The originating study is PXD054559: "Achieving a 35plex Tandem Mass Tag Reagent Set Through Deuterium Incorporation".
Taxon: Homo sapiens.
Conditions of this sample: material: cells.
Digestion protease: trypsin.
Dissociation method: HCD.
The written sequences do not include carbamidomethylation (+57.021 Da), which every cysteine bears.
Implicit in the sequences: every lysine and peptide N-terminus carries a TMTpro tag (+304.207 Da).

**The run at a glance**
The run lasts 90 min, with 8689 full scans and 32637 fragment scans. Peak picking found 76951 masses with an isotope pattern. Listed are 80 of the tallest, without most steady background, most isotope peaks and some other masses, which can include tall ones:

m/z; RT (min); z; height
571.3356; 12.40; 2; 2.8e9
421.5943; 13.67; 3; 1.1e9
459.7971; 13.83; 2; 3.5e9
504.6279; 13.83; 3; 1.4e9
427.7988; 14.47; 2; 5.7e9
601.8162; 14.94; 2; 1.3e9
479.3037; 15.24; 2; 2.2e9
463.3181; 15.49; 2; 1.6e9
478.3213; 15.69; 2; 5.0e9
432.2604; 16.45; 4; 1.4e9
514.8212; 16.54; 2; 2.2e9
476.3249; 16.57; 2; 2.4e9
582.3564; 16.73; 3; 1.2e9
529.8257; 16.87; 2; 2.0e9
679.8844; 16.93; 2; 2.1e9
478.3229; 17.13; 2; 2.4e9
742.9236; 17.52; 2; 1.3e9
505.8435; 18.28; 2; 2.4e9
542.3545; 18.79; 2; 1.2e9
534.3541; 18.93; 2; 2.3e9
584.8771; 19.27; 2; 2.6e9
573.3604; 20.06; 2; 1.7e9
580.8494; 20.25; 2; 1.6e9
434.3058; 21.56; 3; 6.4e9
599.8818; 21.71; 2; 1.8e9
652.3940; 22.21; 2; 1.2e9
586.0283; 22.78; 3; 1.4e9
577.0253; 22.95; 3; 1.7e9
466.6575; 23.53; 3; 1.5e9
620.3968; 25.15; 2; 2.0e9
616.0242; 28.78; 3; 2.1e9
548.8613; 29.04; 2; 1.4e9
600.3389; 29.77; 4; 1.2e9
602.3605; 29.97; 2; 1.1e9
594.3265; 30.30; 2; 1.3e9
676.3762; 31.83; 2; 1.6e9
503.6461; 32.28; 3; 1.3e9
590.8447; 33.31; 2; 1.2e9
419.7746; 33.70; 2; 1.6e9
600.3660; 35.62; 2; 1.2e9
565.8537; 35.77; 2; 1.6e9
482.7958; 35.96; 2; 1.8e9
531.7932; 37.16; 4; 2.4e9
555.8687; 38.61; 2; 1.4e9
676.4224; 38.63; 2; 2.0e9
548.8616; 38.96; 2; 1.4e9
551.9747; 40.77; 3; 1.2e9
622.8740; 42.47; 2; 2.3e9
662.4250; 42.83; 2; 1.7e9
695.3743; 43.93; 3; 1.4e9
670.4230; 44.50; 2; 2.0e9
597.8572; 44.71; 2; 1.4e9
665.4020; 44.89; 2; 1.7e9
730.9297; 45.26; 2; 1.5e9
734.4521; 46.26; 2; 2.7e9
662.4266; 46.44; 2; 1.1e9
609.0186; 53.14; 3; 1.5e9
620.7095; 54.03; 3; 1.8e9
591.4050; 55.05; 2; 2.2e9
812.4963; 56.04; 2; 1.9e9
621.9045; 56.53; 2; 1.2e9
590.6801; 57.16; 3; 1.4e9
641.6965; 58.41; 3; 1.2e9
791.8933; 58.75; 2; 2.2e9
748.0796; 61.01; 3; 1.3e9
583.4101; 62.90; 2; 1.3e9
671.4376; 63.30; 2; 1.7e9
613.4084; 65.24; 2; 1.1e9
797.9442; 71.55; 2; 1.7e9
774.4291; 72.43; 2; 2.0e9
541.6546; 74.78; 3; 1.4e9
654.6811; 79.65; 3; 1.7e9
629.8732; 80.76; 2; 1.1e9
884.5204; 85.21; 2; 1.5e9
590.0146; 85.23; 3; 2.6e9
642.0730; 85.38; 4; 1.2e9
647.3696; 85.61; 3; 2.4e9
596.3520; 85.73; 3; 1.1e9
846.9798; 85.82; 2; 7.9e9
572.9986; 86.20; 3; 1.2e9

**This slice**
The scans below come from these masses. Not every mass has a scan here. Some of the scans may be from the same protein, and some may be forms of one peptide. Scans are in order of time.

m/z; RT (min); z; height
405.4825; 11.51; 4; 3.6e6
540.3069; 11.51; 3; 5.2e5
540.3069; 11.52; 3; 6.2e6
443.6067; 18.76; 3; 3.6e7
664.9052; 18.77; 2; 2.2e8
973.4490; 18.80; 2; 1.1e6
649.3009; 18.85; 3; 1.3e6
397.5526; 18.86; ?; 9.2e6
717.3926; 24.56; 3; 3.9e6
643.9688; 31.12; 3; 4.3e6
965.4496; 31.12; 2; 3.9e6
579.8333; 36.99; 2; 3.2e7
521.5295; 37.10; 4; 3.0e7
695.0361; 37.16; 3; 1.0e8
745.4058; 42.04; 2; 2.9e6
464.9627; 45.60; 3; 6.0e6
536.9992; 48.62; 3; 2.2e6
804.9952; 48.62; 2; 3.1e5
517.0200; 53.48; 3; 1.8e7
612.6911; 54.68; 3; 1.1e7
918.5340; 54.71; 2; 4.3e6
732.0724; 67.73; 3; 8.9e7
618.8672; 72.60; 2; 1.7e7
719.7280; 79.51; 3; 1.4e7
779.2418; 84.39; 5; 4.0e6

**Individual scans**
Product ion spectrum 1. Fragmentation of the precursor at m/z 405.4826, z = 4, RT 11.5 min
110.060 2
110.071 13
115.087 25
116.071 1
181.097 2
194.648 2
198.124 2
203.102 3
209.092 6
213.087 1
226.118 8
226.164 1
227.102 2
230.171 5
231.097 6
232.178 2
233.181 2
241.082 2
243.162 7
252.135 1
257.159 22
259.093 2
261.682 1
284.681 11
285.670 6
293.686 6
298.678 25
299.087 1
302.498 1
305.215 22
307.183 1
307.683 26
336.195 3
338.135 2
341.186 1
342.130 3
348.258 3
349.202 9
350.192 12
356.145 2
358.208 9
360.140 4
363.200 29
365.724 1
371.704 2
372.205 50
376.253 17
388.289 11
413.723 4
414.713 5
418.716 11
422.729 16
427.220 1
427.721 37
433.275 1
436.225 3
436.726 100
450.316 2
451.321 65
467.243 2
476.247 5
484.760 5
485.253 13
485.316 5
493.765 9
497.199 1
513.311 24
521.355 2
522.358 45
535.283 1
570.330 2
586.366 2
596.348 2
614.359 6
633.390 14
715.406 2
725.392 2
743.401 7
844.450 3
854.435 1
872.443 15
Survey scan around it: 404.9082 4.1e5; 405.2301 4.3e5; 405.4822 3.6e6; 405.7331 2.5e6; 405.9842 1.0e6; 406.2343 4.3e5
Peak identities: 451.321 [y1], 226.164 [y1^2], 522.358 [y2], 261.682 [y2^2], 376.253 [b1], 513.311 [b2], 257.159 [b2^2], 614.359 [b3], 307.683 [b3^2], 743.401 [b4], 372.205 [b4^2], 872.443 [b5], 436.726 [b5^2], 485.253 [b6^2], 633.390 [y3-17], 365.724 [y4-17^2], 596.348 [b3-18], 298.678 [b3-18^2], 725.392 [b4-18], 363.200 [b4-18^2], 854.435 [b5-18], 427.721 [b5-18^2], 476.247 [b6-18^2], 348.258 [a1], 485.316 [a2], 586.366 [a3], 715.406 [a4], 844.450 [a5], 198.124 [internal PQ-28], 203.102 [internal TE-28], 209.092 [internal EP-18], 213.087 [internal TE-18], 226.118 [internal PQ], 227.102 [internal EP], 231.097 [internal TE], 241.082 [internal EE-18], 259.093 [internal EE], 338.135 [internal EEP-18], 342.130 [internal TEE-18], 356.145 [internal EEP], 360.140 [internal TEE], 497.199 [internal HTEE], 110.071 [imm H], 305.215 [cleaved tag]
First choice: AHTEEPQAK
Assignment confidence: 99%
Lower-ranked matches: none in contention
Source protein: Zinc phosphodiesterase ELAC protein 2 (ELAC2, Q9BQ52)

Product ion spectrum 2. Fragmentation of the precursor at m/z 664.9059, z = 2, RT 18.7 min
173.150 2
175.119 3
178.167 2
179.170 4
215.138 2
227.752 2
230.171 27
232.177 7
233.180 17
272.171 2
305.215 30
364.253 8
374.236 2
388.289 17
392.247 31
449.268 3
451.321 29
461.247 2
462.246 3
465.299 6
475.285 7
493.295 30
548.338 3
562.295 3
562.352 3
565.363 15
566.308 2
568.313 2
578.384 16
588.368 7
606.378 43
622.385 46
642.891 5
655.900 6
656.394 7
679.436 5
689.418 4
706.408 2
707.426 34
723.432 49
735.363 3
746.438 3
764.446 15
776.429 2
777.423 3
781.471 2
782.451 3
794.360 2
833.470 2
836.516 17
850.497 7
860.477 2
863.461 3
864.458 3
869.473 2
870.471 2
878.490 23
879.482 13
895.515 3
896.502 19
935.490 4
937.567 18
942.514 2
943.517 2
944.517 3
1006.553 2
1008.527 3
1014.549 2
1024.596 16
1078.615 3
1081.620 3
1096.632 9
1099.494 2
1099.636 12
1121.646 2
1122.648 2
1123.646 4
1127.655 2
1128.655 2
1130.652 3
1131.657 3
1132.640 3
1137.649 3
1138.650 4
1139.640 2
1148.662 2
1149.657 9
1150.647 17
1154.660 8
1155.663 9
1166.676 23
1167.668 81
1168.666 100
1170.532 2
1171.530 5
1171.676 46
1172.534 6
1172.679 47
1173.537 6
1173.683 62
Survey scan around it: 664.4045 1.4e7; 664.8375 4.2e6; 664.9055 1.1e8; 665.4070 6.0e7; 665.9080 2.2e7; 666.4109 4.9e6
Peak identities: 451.321 [y1], 565.363 [y2], 622.385 [y3], 723.432 [y4], 836.516 [y5], 937.567 [y6], 392.247 [b1], 493.295 [b2], 606.378 [b3], 707.426 [b4], 764.446 [b5], 878.490 [b6], 548.338 [y2-17], 706.408 [y4-17], 475.285 [b2-18], 588.368 [b3-18], 689.418 [b4-18], 746.438 [b5-18], 860.477 [b6-18], 364.253 [a1], 465.299 [a2], 578.384 [a3], 850.497 [a6], 655.900 [precursor-18^2], 656.394 [precursor-17^2], 305.215 [cleaved tag]
First choice: STLTGNK
Assignment confidence: 99%
Lower-ranked matches: none in contention
Source protein: Ribosome biogenesis protein WDR12 (WDR12, Q9GZL7)

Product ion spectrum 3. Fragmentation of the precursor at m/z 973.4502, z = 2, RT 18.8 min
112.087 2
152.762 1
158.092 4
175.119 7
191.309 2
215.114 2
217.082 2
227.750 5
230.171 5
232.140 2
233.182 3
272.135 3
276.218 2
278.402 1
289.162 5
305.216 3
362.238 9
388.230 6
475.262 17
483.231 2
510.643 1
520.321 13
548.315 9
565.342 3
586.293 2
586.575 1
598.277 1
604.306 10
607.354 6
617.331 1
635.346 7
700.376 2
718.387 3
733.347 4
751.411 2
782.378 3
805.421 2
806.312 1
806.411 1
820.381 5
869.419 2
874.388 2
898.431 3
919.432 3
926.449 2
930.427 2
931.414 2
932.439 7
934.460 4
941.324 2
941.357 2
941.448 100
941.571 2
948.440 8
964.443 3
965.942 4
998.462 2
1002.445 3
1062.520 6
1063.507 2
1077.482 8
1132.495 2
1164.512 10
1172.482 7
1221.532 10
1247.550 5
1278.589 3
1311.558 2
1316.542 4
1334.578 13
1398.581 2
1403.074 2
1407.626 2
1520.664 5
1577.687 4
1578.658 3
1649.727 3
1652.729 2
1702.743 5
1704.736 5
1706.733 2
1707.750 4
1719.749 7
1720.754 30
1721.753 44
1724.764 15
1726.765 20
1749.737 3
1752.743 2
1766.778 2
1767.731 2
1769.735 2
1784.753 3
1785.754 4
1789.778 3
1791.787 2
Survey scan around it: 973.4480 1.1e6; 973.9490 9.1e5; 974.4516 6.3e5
Peak identities: 175.119 [y1], 232.140 [y2], 289.162 [y3], 388.230 [y4], 475.262 [y5], 604.306 [y6], 733.347 [y7], 820.381 [y8], 948.440 [y9], 1077.482 [y10], 1164.512 [y11], 1311.558 [y12], 1398.581 [y13], 362.238 [b1], 548.315 [b2], 635.346 [b3], 782.378 [b4], 869.419 [b5], 998.462 [b6], 158.092 [y1-17], 215.114 [y2-17], 272.135 [y3-17], 586.293 [y6-18], 930.427 [y9-18], 931.414 [y9-17], 1247.550 [y12-64], 1334.578 [y13-64], 1520.664 [y14-64], 617.331 [b3-18], 718.387 [b4-64], 805.421 [b5-64], 934.460 [b6-64], 1062.520 [b7-64], 1278.589 [b9-64], 1407.626 [b10-64], 520.321 [a2], 607.354 [a3], 941.448 [precursor-64^2], 964.443 [precursor-18^2], 112.087 [imm R-17], 305.216 [cleaved tag]
First choice: GWSM[Oxidation]SEQSEESVGGR
Assignment confidence: 99%
Lower-ranked matches: none in contention
Source protein: LIM domain and actin-binding protein 1 (LIMA1, Q9UHB6)

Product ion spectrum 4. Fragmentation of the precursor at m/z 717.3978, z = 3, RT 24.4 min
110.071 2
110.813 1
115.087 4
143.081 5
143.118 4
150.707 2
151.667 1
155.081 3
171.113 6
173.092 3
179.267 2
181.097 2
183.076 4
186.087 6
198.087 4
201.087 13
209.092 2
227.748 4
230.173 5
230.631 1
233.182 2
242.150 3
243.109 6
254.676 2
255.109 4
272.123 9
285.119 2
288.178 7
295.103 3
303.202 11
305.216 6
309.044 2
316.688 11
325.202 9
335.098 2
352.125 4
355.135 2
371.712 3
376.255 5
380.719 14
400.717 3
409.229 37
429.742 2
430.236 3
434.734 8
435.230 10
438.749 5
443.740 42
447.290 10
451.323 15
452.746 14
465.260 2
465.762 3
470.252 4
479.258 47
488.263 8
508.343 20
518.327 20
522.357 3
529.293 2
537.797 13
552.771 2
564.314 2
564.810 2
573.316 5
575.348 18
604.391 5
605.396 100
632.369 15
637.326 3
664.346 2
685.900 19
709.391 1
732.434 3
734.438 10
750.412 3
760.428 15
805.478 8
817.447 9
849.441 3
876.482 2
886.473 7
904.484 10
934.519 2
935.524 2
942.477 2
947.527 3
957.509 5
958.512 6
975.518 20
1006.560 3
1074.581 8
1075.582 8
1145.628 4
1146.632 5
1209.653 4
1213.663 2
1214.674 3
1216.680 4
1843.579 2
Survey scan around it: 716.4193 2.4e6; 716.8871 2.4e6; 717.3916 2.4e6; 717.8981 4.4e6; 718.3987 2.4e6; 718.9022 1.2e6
Peak identities: 451.323 [y1], 508.343 [y2], 254.676 [y2^2], 605.396 [y3], 303.202 [y3^2], 734.438 [y4], 805.478 [y5], 934.519 [y6], 376.255 [b1], 447.290 [b2], 518.327 [b3], 575.348 [b4], 632.369 [b5], 760.428 [b6], 817.447 [b7], 904.484 [b8], 975.518 [b9], 1074.581 [b10], 1145.628 [b11], 1216.680 [b12], 886.473 [b8-18], 957.509 [b9-18], 732.434 [a6], 947.527 [a9], 115.087 [internal AA-28], 143.081 [internal AA], 143.118 [internal AV-28], 155.081 [internal PG], 171.113 [internal AV], 173.092 [internal AE-28], 183.076 [internal AE-18], 186.087 [internal GQ], 201.087 [internal AE], 242.150 [internal AVA], 243.109 [internal GGQ], 272.123 [internal AAE], 305.216 [cleaved tag], 958.512 [b9-18+i], 1075.582 [b10+i]
First choice: AAAGGQGSAVAAEAEPGK
Assignment confidence: 99%
Lower-ranked matches: none in contention
Source protein: Egl nine homolog 1 (EGLN1, Q9GZT9)

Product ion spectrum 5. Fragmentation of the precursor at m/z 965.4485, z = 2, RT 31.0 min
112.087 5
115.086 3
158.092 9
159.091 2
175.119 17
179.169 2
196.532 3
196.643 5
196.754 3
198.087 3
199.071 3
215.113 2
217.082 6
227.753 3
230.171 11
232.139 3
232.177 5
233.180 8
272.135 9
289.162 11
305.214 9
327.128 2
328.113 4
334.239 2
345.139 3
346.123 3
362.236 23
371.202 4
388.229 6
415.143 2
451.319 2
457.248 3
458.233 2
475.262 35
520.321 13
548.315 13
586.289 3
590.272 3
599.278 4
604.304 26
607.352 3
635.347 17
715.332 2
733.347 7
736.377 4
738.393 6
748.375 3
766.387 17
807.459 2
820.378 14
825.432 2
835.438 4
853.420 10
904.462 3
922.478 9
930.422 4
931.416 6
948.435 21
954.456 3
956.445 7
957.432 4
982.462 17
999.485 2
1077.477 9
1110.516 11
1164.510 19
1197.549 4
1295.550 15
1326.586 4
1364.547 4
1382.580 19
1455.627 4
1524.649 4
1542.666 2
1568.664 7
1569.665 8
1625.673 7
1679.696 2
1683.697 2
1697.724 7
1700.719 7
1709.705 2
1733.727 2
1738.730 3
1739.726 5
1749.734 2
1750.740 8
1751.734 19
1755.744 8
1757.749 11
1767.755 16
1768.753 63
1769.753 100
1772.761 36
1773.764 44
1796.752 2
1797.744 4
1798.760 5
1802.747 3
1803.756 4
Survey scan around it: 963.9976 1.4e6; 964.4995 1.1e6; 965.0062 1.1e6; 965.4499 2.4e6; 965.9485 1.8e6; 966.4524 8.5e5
Compared with scan 3, this peptide measures about 16.00 Da lighter. Recurring here: that scan's y4, y5, y6, y7, y8, y9, y10 and y11. Shifted by that mass: that scan's b4 to 766.387, b5 to 853.420, b6 to 982.462, y12 to 1295.550, y13 to 1382.580.
Peak identities: 175.119 [y1], 232.139 [y2], 289.162 [y3], 388.229 [y4], 475.262 [y5], 604.304 [y6], 733.347 [y7], 820.378 [y8], 948.435 [y9], 1077.477 [y10], 1164.510 [y11], 1295.550 [y12], 1382.580 [y13], 1568.664 [y14], 362.236 [b1], 548.315 [b2], 635.347 [b3], 766.387 [b4], 853.420 [b5], 982.462 [b6], 1110.516 [b7], 1197.549 [b8], 1326.586 [b9], 1455.627 [b10], 1542.666 [b11], 158.092 [y1-17], 215.113 [y2-17], 272.135 [y3-17], 371.202 [y4-17], 457.248 [y5-18], 458.233 [y5-17], 586.289 [y6-18], 715.332 [y7-18], 930.422 [y9-18], 931.416 [y9-17], 748.375 [b4-18], 1524.649 [b11-18], 334.239 [a1], 520.321 [a2], 607.352 [a3], 738.393 [a4], 956.445 [precursor-18^2], 199.071 [internal SE-18], 217.082 [internal SE], 327.128 [internal SEQ-18], 328.113 [internal SEE-18], 345.139 [internal SEQ], 346.123 [internal SEE], 112.087 [imm R-17], 159.091 [imm W], 305.214 [cleaved tag], 1569.665 [y14+i]
First choice: GWSMSEQSEESVGGR
Assignment confidence: 99%
Lower-ranked matches: none in contention
Source protein: LIM domain and actin-binding protein 1 (LIMA1, Q9UHB6)

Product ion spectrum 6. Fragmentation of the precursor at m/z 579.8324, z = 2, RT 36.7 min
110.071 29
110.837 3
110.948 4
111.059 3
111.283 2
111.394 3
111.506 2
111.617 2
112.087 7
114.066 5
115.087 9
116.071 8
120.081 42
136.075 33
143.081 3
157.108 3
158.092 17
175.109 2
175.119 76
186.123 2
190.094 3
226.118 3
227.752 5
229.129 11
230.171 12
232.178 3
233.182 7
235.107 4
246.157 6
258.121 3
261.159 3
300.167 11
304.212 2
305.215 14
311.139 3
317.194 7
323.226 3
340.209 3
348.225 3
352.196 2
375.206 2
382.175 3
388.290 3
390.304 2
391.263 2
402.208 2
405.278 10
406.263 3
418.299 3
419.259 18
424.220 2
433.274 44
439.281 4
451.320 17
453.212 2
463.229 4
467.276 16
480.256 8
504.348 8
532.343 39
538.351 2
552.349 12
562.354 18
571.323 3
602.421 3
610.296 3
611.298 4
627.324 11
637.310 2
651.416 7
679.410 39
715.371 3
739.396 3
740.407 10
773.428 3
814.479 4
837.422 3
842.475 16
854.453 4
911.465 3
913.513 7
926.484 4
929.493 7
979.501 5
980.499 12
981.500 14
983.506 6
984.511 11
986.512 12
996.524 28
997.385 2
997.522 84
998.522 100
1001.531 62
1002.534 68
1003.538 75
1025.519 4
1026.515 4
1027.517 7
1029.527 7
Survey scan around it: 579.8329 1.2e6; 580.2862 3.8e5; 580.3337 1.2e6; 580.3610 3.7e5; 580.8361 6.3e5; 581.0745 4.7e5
Peak identities: 175.119 [y1], 246.157 [y2], 317.194 [y3], 480.256 [y4], 627.324 [y5], 740.407 [y6], 419.259 [b1], 532.343 [b2], 679.410 [b3], 842.475 [b4], 913.513 [b5], 157.108 [y1-18], 158.092 [y1-17], 229.129 [y2-17], 300.167 [y3-17], 463.229 [y4-17], 610.296 [y5-17], 391.263 [a1], 504.348 [a2], 651.416 [a3], 814.479 [a4], 571.323 [precursor-17^2], 382.175 [internal FYA], 424.220 [internal IFY], 453.212 [internal FYAA], 112.087 [imm R-17], 120.081 [imm F], 136.075 [imm Y], 305.215 [cleaved tag]
First choice: NIFYAAR
Assignment confidence: 99%
Lower-ranked matches: none in contention
Source protein: Atlastin-2 (ATL2, Q8NHH9)

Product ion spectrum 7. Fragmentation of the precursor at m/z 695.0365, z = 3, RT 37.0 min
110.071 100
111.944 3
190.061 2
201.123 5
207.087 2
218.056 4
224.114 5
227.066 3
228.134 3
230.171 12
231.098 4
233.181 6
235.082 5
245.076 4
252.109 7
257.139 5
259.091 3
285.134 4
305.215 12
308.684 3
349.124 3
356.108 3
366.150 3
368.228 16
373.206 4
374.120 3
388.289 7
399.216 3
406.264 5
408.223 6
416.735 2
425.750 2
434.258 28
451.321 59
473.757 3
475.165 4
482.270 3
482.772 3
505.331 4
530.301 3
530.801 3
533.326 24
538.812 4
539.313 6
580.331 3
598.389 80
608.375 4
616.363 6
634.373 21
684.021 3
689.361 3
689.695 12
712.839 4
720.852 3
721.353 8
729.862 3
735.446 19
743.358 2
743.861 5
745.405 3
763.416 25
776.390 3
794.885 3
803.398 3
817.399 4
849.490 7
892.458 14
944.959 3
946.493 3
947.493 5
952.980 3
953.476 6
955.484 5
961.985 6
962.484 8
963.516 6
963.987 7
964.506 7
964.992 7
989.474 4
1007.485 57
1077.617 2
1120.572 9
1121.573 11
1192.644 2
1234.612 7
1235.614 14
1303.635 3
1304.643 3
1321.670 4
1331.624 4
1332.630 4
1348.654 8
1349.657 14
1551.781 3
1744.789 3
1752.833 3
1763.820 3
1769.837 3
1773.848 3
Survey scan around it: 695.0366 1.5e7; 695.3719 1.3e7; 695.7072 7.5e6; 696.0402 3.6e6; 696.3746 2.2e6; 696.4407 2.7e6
Peak identities: 451.321 [y1], 598.389 [y2], 735.446 [y3], 368.228 [y3^2], 849.490 [y4], 482.270 [y5^2], 538.812 [y6^2], 434.258 [b1], 533.326 [b2], 634.373 [b3], 763.416 [b4], 892.458 [b5], 1007.485 [b6], 1120.572 [b7], 1234.612 [b8], 1348.654 [b9], 743.358 [b10^2], 416.735 [y4-17^2], 473.757 [y5-17^2], 530.301 [y6-17^2], 616.363 [b3-18], 745.405 [b4-18], 989.474 [b6-18], 1331.624 [b9-17], 406.264 [a1], 505.331 [a2], 689.361 [precursor-17^3], 201.123 [internal VT], 224.114 [internal NH-28], 227.066 [internal ED-18], 228.134 [internal LN], 231.098 [internal TE], 245.076 [internal ED], 252.109 [internal NH], 257.139 [internal HF-28], 259.091 [internal EE], 285.134 [internal HF], 356.108 [internal EED-18], 366.150 [internal NNH], 374.120 [internal EED], 475.165 [internal TEED], 110.071 [imm H], 305.215 [cleaved tag], 482.772 [y5^2+i], 530.801 [y6-17^2+i], 1121.573 [b7+i], 1332.630 [b9-17+i]
First choice: EVTEEDLNNHFK
Assignment confidence: 99%
Lower-ranked matches: none in contention
Source protein: 3-hydroxyisobutyryl-CoA hydrolase, mitochondrial (HIBCH, Q6NVY1)

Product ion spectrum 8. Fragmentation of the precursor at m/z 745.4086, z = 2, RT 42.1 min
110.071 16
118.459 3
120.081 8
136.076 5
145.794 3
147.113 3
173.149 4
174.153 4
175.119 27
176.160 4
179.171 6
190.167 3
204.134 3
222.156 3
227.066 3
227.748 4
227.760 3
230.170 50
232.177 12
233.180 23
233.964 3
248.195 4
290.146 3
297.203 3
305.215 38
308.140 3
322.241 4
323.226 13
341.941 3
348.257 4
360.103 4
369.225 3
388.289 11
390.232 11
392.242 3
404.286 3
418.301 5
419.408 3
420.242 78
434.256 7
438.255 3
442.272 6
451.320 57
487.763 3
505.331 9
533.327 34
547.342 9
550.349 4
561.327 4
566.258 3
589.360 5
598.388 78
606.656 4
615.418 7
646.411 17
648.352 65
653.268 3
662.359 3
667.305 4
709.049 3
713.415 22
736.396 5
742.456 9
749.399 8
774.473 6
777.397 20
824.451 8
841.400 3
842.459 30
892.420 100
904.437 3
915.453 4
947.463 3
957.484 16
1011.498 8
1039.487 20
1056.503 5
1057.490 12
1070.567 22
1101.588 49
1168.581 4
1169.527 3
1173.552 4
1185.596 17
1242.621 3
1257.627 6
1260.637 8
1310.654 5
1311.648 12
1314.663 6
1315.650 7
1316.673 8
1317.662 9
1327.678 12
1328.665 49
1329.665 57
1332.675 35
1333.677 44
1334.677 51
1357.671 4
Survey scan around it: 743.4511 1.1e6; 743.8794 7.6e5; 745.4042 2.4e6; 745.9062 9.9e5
Peak identities: 451.320 [y1], 598.388 [y2], 713.415 [y3], 842.459 [y4], 957.484 [y5], 1070.567 [y6], 420.242 [b1], 533.327 [b2], 648.352 [b3], 777.397 [b4], 892.420 [b5], 1039.487 [b6], 824.451 [y4-18], 505.331 [a2], 749.399 [a4], 1011.498 [a6], 736.396 [precursor-18^2], 360.103 [internal DED], 120.081 [imm F], 305.215 [cleaved tag]
First choice: DIDEDFK
Assignment confidence: 99%
Lower-ranked matches: none in contention
Source protein: Atlastin-2 (ATL2, Q8NHH9)

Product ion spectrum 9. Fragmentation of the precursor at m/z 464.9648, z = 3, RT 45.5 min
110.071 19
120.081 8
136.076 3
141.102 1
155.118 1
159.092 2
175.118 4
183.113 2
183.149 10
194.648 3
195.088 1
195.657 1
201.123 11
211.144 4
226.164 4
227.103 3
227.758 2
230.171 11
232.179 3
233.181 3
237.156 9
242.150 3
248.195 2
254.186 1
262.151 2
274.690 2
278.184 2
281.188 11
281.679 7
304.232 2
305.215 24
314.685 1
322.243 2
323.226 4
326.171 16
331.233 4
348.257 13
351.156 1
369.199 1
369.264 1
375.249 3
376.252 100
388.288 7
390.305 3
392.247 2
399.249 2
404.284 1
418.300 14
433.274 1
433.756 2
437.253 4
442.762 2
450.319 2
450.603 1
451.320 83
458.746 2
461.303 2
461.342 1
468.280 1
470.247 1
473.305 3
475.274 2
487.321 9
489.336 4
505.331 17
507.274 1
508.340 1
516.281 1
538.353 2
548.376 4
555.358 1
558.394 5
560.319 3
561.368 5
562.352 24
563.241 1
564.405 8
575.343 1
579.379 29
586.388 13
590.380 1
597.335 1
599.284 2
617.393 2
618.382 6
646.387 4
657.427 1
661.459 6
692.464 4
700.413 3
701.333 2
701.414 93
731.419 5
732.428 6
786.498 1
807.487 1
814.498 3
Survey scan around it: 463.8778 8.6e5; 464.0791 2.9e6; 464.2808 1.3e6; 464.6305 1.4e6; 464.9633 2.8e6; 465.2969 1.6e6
Peak identities: 451.320 [y1], 226.164 [y1^2], 579.379 [y2], 692.464 [y3], 807.487 [y4], 376.252 [b1], 473.305 [b2], 586.388 [b3], 701.414 [b4], 814.498 [b5], 561.368 [y2-18], 562.352 [y2-17], 281.679 [y2-17^2], 348.257 [a1], 558.394 [a3], 183.149 [internal PL-28], 211.144 [internal PL], 242.150 [internal IQ], 326.171 [internal PLD], 305.215 [cleaved tag]
First choice: APLDIQK
Assignment confidence: 90%
Lower-ranked matches: none in contention
Source protein: Oxysterol-binding protein-related protein 6 (OSBPL6, Q9BZF3)

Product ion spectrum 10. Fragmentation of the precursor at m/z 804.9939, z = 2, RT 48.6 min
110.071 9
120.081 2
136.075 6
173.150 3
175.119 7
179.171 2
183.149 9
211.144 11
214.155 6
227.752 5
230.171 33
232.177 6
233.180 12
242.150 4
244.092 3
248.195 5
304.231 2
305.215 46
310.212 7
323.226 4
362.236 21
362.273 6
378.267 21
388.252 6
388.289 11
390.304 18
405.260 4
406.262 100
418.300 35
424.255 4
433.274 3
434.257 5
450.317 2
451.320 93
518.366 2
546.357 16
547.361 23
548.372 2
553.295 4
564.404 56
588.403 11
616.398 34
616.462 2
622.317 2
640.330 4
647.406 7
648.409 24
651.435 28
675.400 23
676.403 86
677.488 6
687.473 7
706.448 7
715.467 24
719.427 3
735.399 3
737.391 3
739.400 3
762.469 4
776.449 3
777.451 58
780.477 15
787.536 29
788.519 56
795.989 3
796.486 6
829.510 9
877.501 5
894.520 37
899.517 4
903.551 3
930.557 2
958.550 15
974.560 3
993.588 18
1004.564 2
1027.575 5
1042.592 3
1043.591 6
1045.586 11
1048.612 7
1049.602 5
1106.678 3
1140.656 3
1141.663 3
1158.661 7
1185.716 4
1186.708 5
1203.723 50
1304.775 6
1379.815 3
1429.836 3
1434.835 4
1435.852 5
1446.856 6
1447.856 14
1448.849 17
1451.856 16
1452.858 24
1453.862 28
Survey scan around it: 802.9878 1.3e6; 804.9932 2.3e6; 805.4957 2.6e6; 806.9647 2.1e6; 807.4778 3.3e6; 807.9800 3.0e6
Peak identities: 451.320 [y1], 564.404 [y2], 651.435 [y3], 780.477 [y4], 894.520 [y5], 993.588 [y6], 1106.678 [y7], 1203.723 [y8], 406.262 [b1], 616.398 [b3], 715.467 [b4], 829.510 [b5], 958.550 [b6], 1045.586 [b7], 1158.661 [b8], 762.469 [y4-18], 877.501 [y5-17], 1185.716 [y8-18], 1186.708 [y8-17], 1027.575 [b7-18], 1140.656 [b8-18], 378.267 [a1], 588.403 [a3], 687.473 [a4], 930.557 [a6], 795.989 [precursor-18^2], 796.486 [precursor-17^2], 183.149 [internal PL-28], 211.144 [internal PL], 244.092 [internal NE], 310.212 [internal PLV], 424.255 [internal PLVN], 553.295 [internal PLVNE], 640.330 [internal PLVNES], 305.215 [cleaved tag], 1141.663 [b8-18+i]
First choice: TPLVNESLK
Assignment confidence: 99%
Lower-ranked matches: none in contention
Source protein: Centrosomal protein 43 (CEP43, O95684)

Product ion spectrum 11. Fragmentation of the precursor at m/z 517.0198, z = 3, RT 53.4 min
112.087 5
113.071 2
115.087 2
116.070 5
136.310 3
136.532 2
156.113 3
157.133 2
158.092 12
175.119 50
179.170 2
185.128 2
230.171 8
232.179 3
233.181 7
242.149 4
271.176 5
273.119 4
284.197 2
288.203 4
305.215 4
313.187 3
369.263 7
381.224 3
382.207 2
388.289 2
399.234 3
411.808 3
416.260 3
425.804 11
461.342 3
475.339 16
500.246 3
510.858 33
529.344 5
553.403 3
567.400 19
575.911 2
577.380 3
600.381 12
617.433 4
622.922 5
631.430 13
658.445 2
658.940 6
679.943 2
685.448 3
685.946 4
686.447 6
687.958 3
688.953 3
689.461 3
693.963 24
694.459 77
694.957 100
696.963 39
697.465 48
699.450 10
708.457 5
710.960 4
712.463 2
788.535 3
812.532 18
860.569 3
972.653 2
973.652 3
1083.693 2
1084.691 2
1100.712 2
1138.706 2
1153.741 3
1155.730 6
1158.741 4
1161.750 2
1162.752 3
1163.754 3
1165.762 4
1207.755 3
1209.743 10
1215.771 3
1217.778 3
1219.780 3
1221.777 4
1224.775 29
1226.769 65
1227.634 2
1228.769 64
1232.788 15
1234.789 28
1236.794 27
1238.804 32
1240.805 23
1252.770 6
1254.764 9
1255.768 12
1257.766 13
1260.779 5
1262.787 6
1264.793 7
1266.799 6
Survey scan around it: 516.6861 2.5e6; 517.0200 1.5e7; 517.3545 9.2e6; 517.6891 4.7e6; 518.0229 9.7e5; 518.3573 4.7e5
Peak identities: 175.119 [y1], 288.203 [y2], 416.260 [y3], 529.344 [y4], 600.381 [y5], 699.450 [y6], 812.532 [y7], 369.263 [b1^2], 425.804 [b2^2], 475.339 [b3^2], 510.858 [b4^2], 567.400 [b5^2], 631.430 [b6^2], 158.092 [y1-17], 271.176 [y2-17], 399.234 [y3-17], 622.922 [b6-17^2], 284.197 [internal LVA], 313.187 [internal ALQ], 112.087 [imm R-17], 305.215 [cleaved tag]
First choice: KLVALQLR
Assignment confidence: 99%
Lower-ranked matches: none in contention
Source protein: Proteasome assembly chaperone 2 (PSMG2, Q969U7)

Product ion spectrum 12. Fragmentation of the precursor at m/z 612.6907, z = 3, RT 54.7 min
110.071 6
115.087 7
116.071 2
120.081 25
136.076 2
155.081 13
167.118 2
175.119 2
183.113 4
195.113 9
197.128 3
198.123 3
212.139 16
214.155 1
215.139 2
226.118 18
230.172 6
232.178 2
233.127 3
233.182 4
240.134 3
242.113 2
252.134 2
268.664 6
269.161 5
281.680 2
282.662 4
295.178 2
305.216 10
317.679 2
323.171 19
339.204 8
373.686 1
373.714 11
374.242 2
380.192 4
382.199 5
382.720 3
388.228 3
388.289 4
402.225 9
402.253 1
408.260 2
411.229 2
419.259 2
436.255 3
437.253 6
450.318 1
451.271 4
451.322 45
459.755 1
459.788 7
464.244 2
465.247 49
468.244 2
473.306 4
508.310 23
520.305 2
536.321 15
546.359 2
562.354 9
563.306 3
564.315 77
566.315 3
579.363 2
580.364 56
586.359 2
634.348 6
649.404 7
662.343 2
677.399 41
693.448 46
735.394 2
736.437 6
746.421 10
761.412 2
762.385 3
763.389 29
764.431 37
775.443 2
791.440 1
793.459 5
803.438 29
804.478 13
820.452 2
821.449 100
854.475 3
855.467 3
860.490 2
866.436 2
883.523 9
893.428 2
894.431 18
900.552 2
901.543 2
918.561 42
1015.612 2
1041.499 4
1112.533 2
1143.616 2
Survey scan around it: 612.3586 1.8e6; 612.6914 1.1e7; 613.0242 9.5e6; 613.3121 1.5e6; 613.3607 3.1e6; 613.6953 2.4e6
Peak identities: 451.322 [y1], 580.364 [y2], 693.448 [y3], 918.561 [y5], 459.788 [y5^2], 1015.612 [y6], 508.310 [y6^2], 465.247 [b1], 564.315 [b2], 677.399 [b3], 764.431 [b4], 821.449 [b5], 1143.616 [b8], 562.354 [y2-18], 281.680 [y2-18^2], 804.478 [y4-17], 402.253 [y4-18^2], 900.552 [y5-18], 451.271 [y5-17^2], 746.421 [b4-18], 803.438 [b5-18], 437.253 [a1], 536.321 [a2], 649.404 [a3], 736.437 [a4], 793.459 [a5], 155.081 [internal GP], 167.118 [internal PP-28], 195.113 [internal PP], 198.123 [internal PQ-28], 226.118 [internal PQ], 242.113 [internal SGP], 252.134 [internal GPP], 323.171 [internal PPQ], 339.204 [internal PQL], 380.192 [internal GPPQ], 436.255 [internal PPQL], 468.244 [internal PQLE], 305.216 [cleaved tag]
First choice: CVLSGPPQLEK
Assignment confidence: 99%
Lower-ranked matches: none in contention
Source protein: Zinc phosphodiesterase ELAC protein 2 (ELAC2, Q9BQ52)

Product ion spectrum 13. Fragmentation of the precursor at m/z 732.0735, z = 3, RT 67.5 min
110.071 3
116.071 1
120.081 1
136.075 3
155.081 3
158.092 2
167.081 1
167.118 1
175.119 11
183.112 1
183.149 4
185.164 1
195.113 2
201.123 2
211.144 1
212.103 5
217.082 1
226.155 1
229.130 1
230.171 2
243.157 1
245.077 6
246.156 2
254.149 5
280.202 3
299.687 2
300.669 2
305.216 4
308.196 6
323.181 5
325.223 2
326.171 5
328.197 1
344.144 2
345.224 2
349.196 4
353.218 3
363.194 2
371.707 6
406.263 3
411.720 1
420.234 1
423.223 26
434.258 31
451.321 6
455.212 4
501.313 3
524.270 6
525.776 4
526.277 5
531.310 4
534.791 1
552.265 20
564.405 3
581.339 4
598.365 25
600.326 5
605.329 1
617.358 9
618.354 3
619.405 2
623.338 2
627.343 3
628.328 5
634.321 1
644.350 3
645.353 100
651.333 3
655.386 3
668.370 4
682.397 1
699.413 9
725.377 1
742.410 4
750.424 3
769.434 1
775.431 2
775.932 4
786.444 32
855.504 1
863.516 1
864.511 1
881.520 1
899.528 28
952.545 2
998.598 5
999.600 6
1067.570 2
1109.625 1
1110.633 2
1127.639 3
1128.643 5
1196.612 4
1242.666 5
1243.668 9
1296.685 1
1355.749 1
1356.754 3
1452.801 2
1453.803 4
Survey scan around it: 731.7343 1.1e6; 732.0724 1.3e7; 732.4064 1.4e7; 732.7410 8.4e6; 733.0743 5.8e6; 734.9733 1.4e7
Peak identities: 175.119 [y1], 246.156 [y2], 345.224 [y3], 501.313 [y5], 598.365 [y6], 299.687 [y6^2], 699.413 [y7], 786.444 [y8], 899.528 [y9], 998.598 [y10], 1127.639 [y11], 1242.666 [y12], 1355.749 [y13], 1452.801 [y14], 775.431 [y15^2], 434.258 [b1], 531.310 [b2], 645.353 [b3], 742.410 [b4], 952.545 [b6], 1067.570 [b7], 1196.612 [b8], 158.092 [y1-17], 229.130 [y2-17], 328.197 [y3-17], 581.339 [y6-17], 881.520 [y9-18], 1109.625 [y11-18], 627.343 [b3-18], 628.328 [b3-17], 725.377 [b4-17], 406.263 [a1], 617.358 [a3], 155.081 [internal PG], 167.118 [internal PP-28], 183.112 [internal IS-18], 183.149 [internal PI-28], 195.113 [internal PP], 201.123 [internal IS], 211.144 [internal PI], 212.103 [internal PN], 217.082 [internal DE-28], 245.077 [internal DE], 254.149 [internal PGV], 308.196 [internal PPI], 326.171 [internal PID], 344.144 [internal DEV], 353.218 [internal PGVV], 423.223 [internal PPID], 455.212 [internal PIDE], 552.265 [internal PPIDE], 634.321 [internal PNPPID], 651.333 [internal PPIDEV], 305.216 [cleaved tag], 999.600 [y10+i]
First choice: EPNPPIDEVISTPGVVAR
Assignment confidence: 99%
Lower-ranked matches: none in contention
Source protein: Importin subunit alpha-5 (KPNA1, P52294)

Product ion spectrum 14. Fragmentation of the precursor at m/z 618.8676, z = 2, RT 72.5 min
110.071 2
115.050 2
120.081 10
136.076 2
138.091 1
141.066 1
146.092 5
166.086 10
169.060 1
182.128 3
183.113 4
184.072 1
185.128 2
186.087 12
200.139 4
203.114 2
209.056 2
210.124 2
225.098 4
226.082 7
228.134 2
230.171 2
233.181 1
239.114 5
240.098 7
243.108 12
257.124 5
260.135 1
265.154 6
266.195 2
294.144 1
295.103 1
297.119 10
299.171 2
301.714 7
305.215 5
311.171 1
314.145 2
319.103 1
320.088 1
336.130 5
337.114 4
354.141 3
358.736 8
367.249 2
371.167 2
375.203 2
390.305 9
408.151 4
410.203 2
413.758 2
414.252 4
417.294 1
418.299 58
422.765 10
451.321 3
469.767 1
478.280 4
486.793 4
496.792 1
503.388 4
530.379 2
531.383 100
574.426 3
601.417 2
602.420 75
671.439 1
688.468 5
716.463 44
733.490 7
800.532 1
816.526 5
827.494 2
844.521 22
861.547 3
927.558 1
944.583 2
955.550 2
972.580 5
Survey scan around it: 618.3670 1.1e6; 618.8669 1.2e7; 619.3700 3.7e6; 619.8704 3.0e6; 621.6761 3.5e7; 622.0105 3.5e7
Peak identities: 166.086 [y1], 265.154 [y2], 418.299 [b1], 531.383 [b2], 602.420 [b3], 716.463 [b4], 844.521 [b5], 972.580 [b6], 375.203 [y3-18], 827.494 [b5-17], 955.550 [b6-17], 390.305 [a1], 503.388 [a2], 574.426 [a3], 688.468 [a4], 816.526 [a5], 944.583 [a6], 185.128 [internal LA], 186.087 [internal AN], 200.139 [internal QV-28], 228.134 [internal QV], 243.108 [internal NQ], 257.124 [internal QQ], 299.171 [internal LAN], 314.145 [internal ANQ], 371.167 [internal NQQ], 120.081 [imm F], 305.215 [cleaved tag]
First choice: LLANQQVF
Assignment confidence: 99%
Lower-ranked matches: none in contention
Source protein: LIM domain and actin-binding protein 1 (LIMA1, Q9UHB6)

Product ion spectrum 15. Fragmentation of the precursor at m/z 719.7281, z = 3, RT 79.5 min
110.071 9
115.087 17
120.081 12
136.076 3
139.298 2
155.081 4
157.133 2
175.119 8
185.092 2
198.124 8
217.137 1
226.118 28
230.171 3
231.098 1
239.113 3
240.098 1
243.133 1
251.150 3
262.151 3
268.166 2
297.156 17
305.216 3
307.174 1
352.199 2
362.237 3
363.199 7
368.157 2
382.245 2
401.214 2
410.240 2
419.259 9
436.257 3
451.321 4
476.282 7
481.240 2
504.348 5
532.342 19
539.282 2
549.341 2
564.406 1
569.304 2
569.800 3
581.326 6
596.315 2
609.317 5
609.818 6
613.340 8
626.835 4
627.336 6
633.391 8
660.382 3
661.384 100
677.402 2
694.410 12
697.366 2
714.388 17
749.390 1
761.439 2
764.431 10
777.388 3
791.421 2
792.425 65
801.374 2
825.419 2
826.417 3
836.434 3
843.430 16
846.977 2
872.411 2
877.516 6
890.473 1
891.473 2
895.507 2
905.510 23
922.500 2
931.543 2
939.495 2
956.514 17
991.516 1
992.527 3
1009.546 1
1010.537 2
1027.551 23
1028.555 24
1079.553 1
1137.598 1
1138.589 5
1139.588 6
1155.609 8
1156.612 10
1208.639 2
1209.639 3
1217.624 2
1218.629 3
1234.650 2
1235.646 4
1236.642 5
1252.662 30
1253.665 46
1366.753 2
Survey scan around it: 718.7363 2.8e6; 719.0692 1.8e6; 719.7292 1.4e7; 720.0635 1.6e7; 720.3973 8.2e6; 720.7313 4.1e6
Peak identities: 175.119 [y1], 262.151 [y2], 363.199 [y3], 476.282 [y4], 613.340 [y5], 307.174 [y5^2], 714.388 [y6], 843.430 [y7], 956.514 [y8], 1027.551 [y9], 1155.609 [y10], 1252.662 [y11], 626.835 [y11^2], 362.237 [b1], 419.259 [b2], 532.342 [b3], 661.384 [b4], 792.425 [b5], 905.510 [b6], 596.315 [y5-17], 697.366 [y6-17], 825.419 [y7-18], 939.495 [y8-17], 1009.546 [y9-18], 1137.598 [y10-18], 1138.589 [y10-17], 569.304 [y10-18^2], 569.800 [y10-17^2], 1234.650 [y11-18], 1235.646 [y11-17], 504.348 [a3], 633.391 [a4], 764.431 [a5], 877.516 [a6], 198.124 [internal PQ-28], 226.118 [internal PQ], 231.098 [internal ET], 239.113 [internal TH], 243.133 [internal LE], 251.150 [internal HL], 297.156 [internal PQA], 352.199 [internal THL], 368.157 [internal ETH], 410.240 [internal LPQA], 481.240 [internal LETH], 539.282 [internal PQALE], 110.071 [imm H], 305.216 [cleaved tag], 1028.555 [y9+i], 1139.588 [y10-17+i], 1156.612 [y10+i], 1236.642 [y11-17+i]
First choice: GGLEMLPQALETHLTSR
Assignment confidence: 99%
Lower-ranked matches: none in contention
Source protein: Protoporphyrinogen oxidase (PPOX, P50336)

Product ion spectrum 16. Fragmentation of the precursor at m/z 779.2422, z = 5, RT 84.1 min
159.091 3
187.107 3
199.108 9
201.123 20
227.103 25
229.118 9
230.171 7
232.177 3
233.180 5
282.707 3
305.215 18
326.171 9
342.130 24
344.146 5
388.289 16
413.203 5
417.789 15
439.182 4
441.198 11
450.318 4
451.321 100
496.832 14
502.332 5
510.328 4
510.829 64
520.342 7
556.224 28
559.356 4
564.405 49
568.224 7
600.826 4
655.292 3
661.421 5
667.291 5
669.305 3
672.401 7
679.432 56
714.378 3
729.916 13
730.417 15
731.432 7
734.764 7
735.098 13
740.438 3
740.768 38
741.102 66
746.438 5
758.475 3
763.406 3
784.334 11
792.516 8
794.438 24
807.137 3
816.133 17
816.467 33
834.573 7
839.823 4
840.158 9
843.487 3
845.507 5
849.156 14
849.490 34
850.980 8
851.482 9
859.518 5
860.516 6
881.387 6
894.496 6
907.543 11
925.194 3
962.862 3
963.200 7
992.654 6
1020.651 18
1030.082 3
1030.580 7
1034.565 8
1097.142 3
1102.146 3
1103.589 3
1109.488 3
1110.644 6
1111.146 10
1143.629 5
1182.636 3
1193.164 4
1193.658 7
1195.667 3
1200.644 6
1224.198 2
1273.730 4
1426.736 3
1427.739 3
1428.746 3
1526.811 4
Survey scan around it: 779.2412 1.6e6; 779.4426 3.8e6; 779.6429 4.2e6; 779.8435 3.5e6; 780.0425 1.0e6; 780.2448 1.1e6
Peak identities: 451.321 [y1], 564.405 [y2], 282.707 [y2^2], 679.432 [y3], 792.516 [y4], 907.543 [y5], 834.573 [b2], 417.789 [b2^2], 1020.651 [b3], 510.829 [b3^2], 559.356 [b4^2], 672.401 [b6^2], 729.916 [b7^2], 794.438 [b8^2], 850.980 [b9^2], 894.496 [b10^2], 1110.644 [b11^2], 740.768 [b11^3], 816.133 [b13^3], 849.156 [b14^3], 962.862 [b17^3], 661.421 [y3-18], 992.654 [a3], 199.108 [internal PE-28], 201.123 [internal IS], 227.103 [internal PE], 229.118 [internal EV], 326.171 [internal PEV], 342.130 [internal PED], 344.146 [internal EDV], 439.182 [internal PPED], 441.198 [internal VPED], 502.332 [internal SK-18], 520.342 [internal SK], 556.224 [internal PEDVD], 568.224 [internal PPEDE], 667.291 [internal PEVPED], 746.438 [internal SKPE], 758.475 [internal KPEV], 159.091 [imm W], 305.215 [cleaved tag], 730.417 [b7^2+i], 741.102 [b11^3+i], 816.467 [b13^3+i], 849.490 [b14^3+i], 851.482 [b9^2+i], 963.200 [b17^3+i], 1111.146 [b11^2+i]
First choice: PKWPPEDEISKPEVPEDVDLDLK
Assignment confidence: 99%
Lower-ranked matches: none in contention
Source protein: LIM domain and actin-binding protein 1 (LIMA1, Q9UHB6)

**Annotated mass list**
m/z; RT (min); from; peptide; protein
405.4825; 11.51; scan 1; AHTEEPQAK; ELAC2
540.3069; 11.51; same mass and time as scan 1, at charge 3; AHTEEPQAK; ELAC2
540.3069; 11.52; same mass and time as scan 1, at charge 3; AHTEEPQAK; ELAC2
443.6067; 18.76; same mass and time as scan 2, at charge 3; STLTGNK; WDR12
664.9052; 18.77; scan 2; STLTGNK; WDR12
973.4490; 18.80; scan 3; GWSM[Oxidation]SEQSEESVGGR; LIMA1
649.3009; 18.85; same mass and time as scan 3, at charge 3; GWSM[Oxidation]SEQSEESVGGR; LIMA1
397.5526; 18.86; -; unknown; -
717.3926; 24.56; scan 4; AAAGGQGSAVAAEAEPGK; EGLN1
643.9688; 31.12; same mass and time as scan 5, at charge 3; GWSMSEQSEESVGGR; LIMA1
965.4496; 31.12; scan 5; GWSMSEQSEESVGGR; LIMA1
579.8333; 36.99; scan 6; NIFYAAR; ATL2
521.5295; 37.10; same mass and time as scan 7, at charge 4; EVTEEDLNNHFK; HIBCH
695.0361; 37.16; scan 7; EVTEEDLNNHFK; HIBCH
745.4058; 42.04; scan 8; DIDEDFK; ATL2
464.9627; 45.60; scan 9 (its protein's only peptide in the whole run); APLDIQK; OSBPL6 (rests on one peptide)
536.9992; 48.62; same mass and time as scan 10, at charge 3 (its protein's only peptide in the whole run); TPLVNESLK; CEP43 (rests on one peptide)
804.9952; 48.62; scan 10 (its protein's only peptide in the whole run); TPLVNESLK; CEP43 (rests on one peptide)
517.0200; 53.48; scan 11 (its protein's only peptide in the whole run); KLVALQLR; PSMG2 (rests on one peptide)
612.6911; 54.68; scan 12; CVLSGPPQLEK; ELAC2
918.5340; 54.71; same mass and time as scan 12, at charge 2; CVLSGPPQLEK; ELAC2
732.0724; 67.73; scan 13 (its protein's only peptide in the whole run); EPNPPIDEVISTPGVVAR; KPNA1 (rests on one peptide)
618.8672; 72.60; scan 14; LLANQQVF; LIMA1
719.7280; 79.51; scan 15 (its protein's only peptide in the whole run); GGLEMLPQALETHLTSR; PPOX (rests on one peptide)
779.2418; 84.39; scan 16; PKWPPEDEISKPEVPEDVDLDLK; LIMA1

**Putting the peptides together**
- Scans 1 and 12: 2 peptides of Zinc phosphodiesterase ELAC protein 2 (ELAC2, Q9BQ52). These scans cover residues 136-146 and 813-821 of its 826 residues.
- Scans 3, 5, 14 and 16: 3 peptides of LIM domain and actin-binding protein 1 (LIMA1, Q9UHB6). These scans cover residues 403-410, 554-576 and 615-629 of its 759 residues.
- Scans 6 and 8: 2 peptides of Atlastin-2 (ATL2, Q8NHH9). These scans cover residues 315-321 and 467-473 of its 583 residues.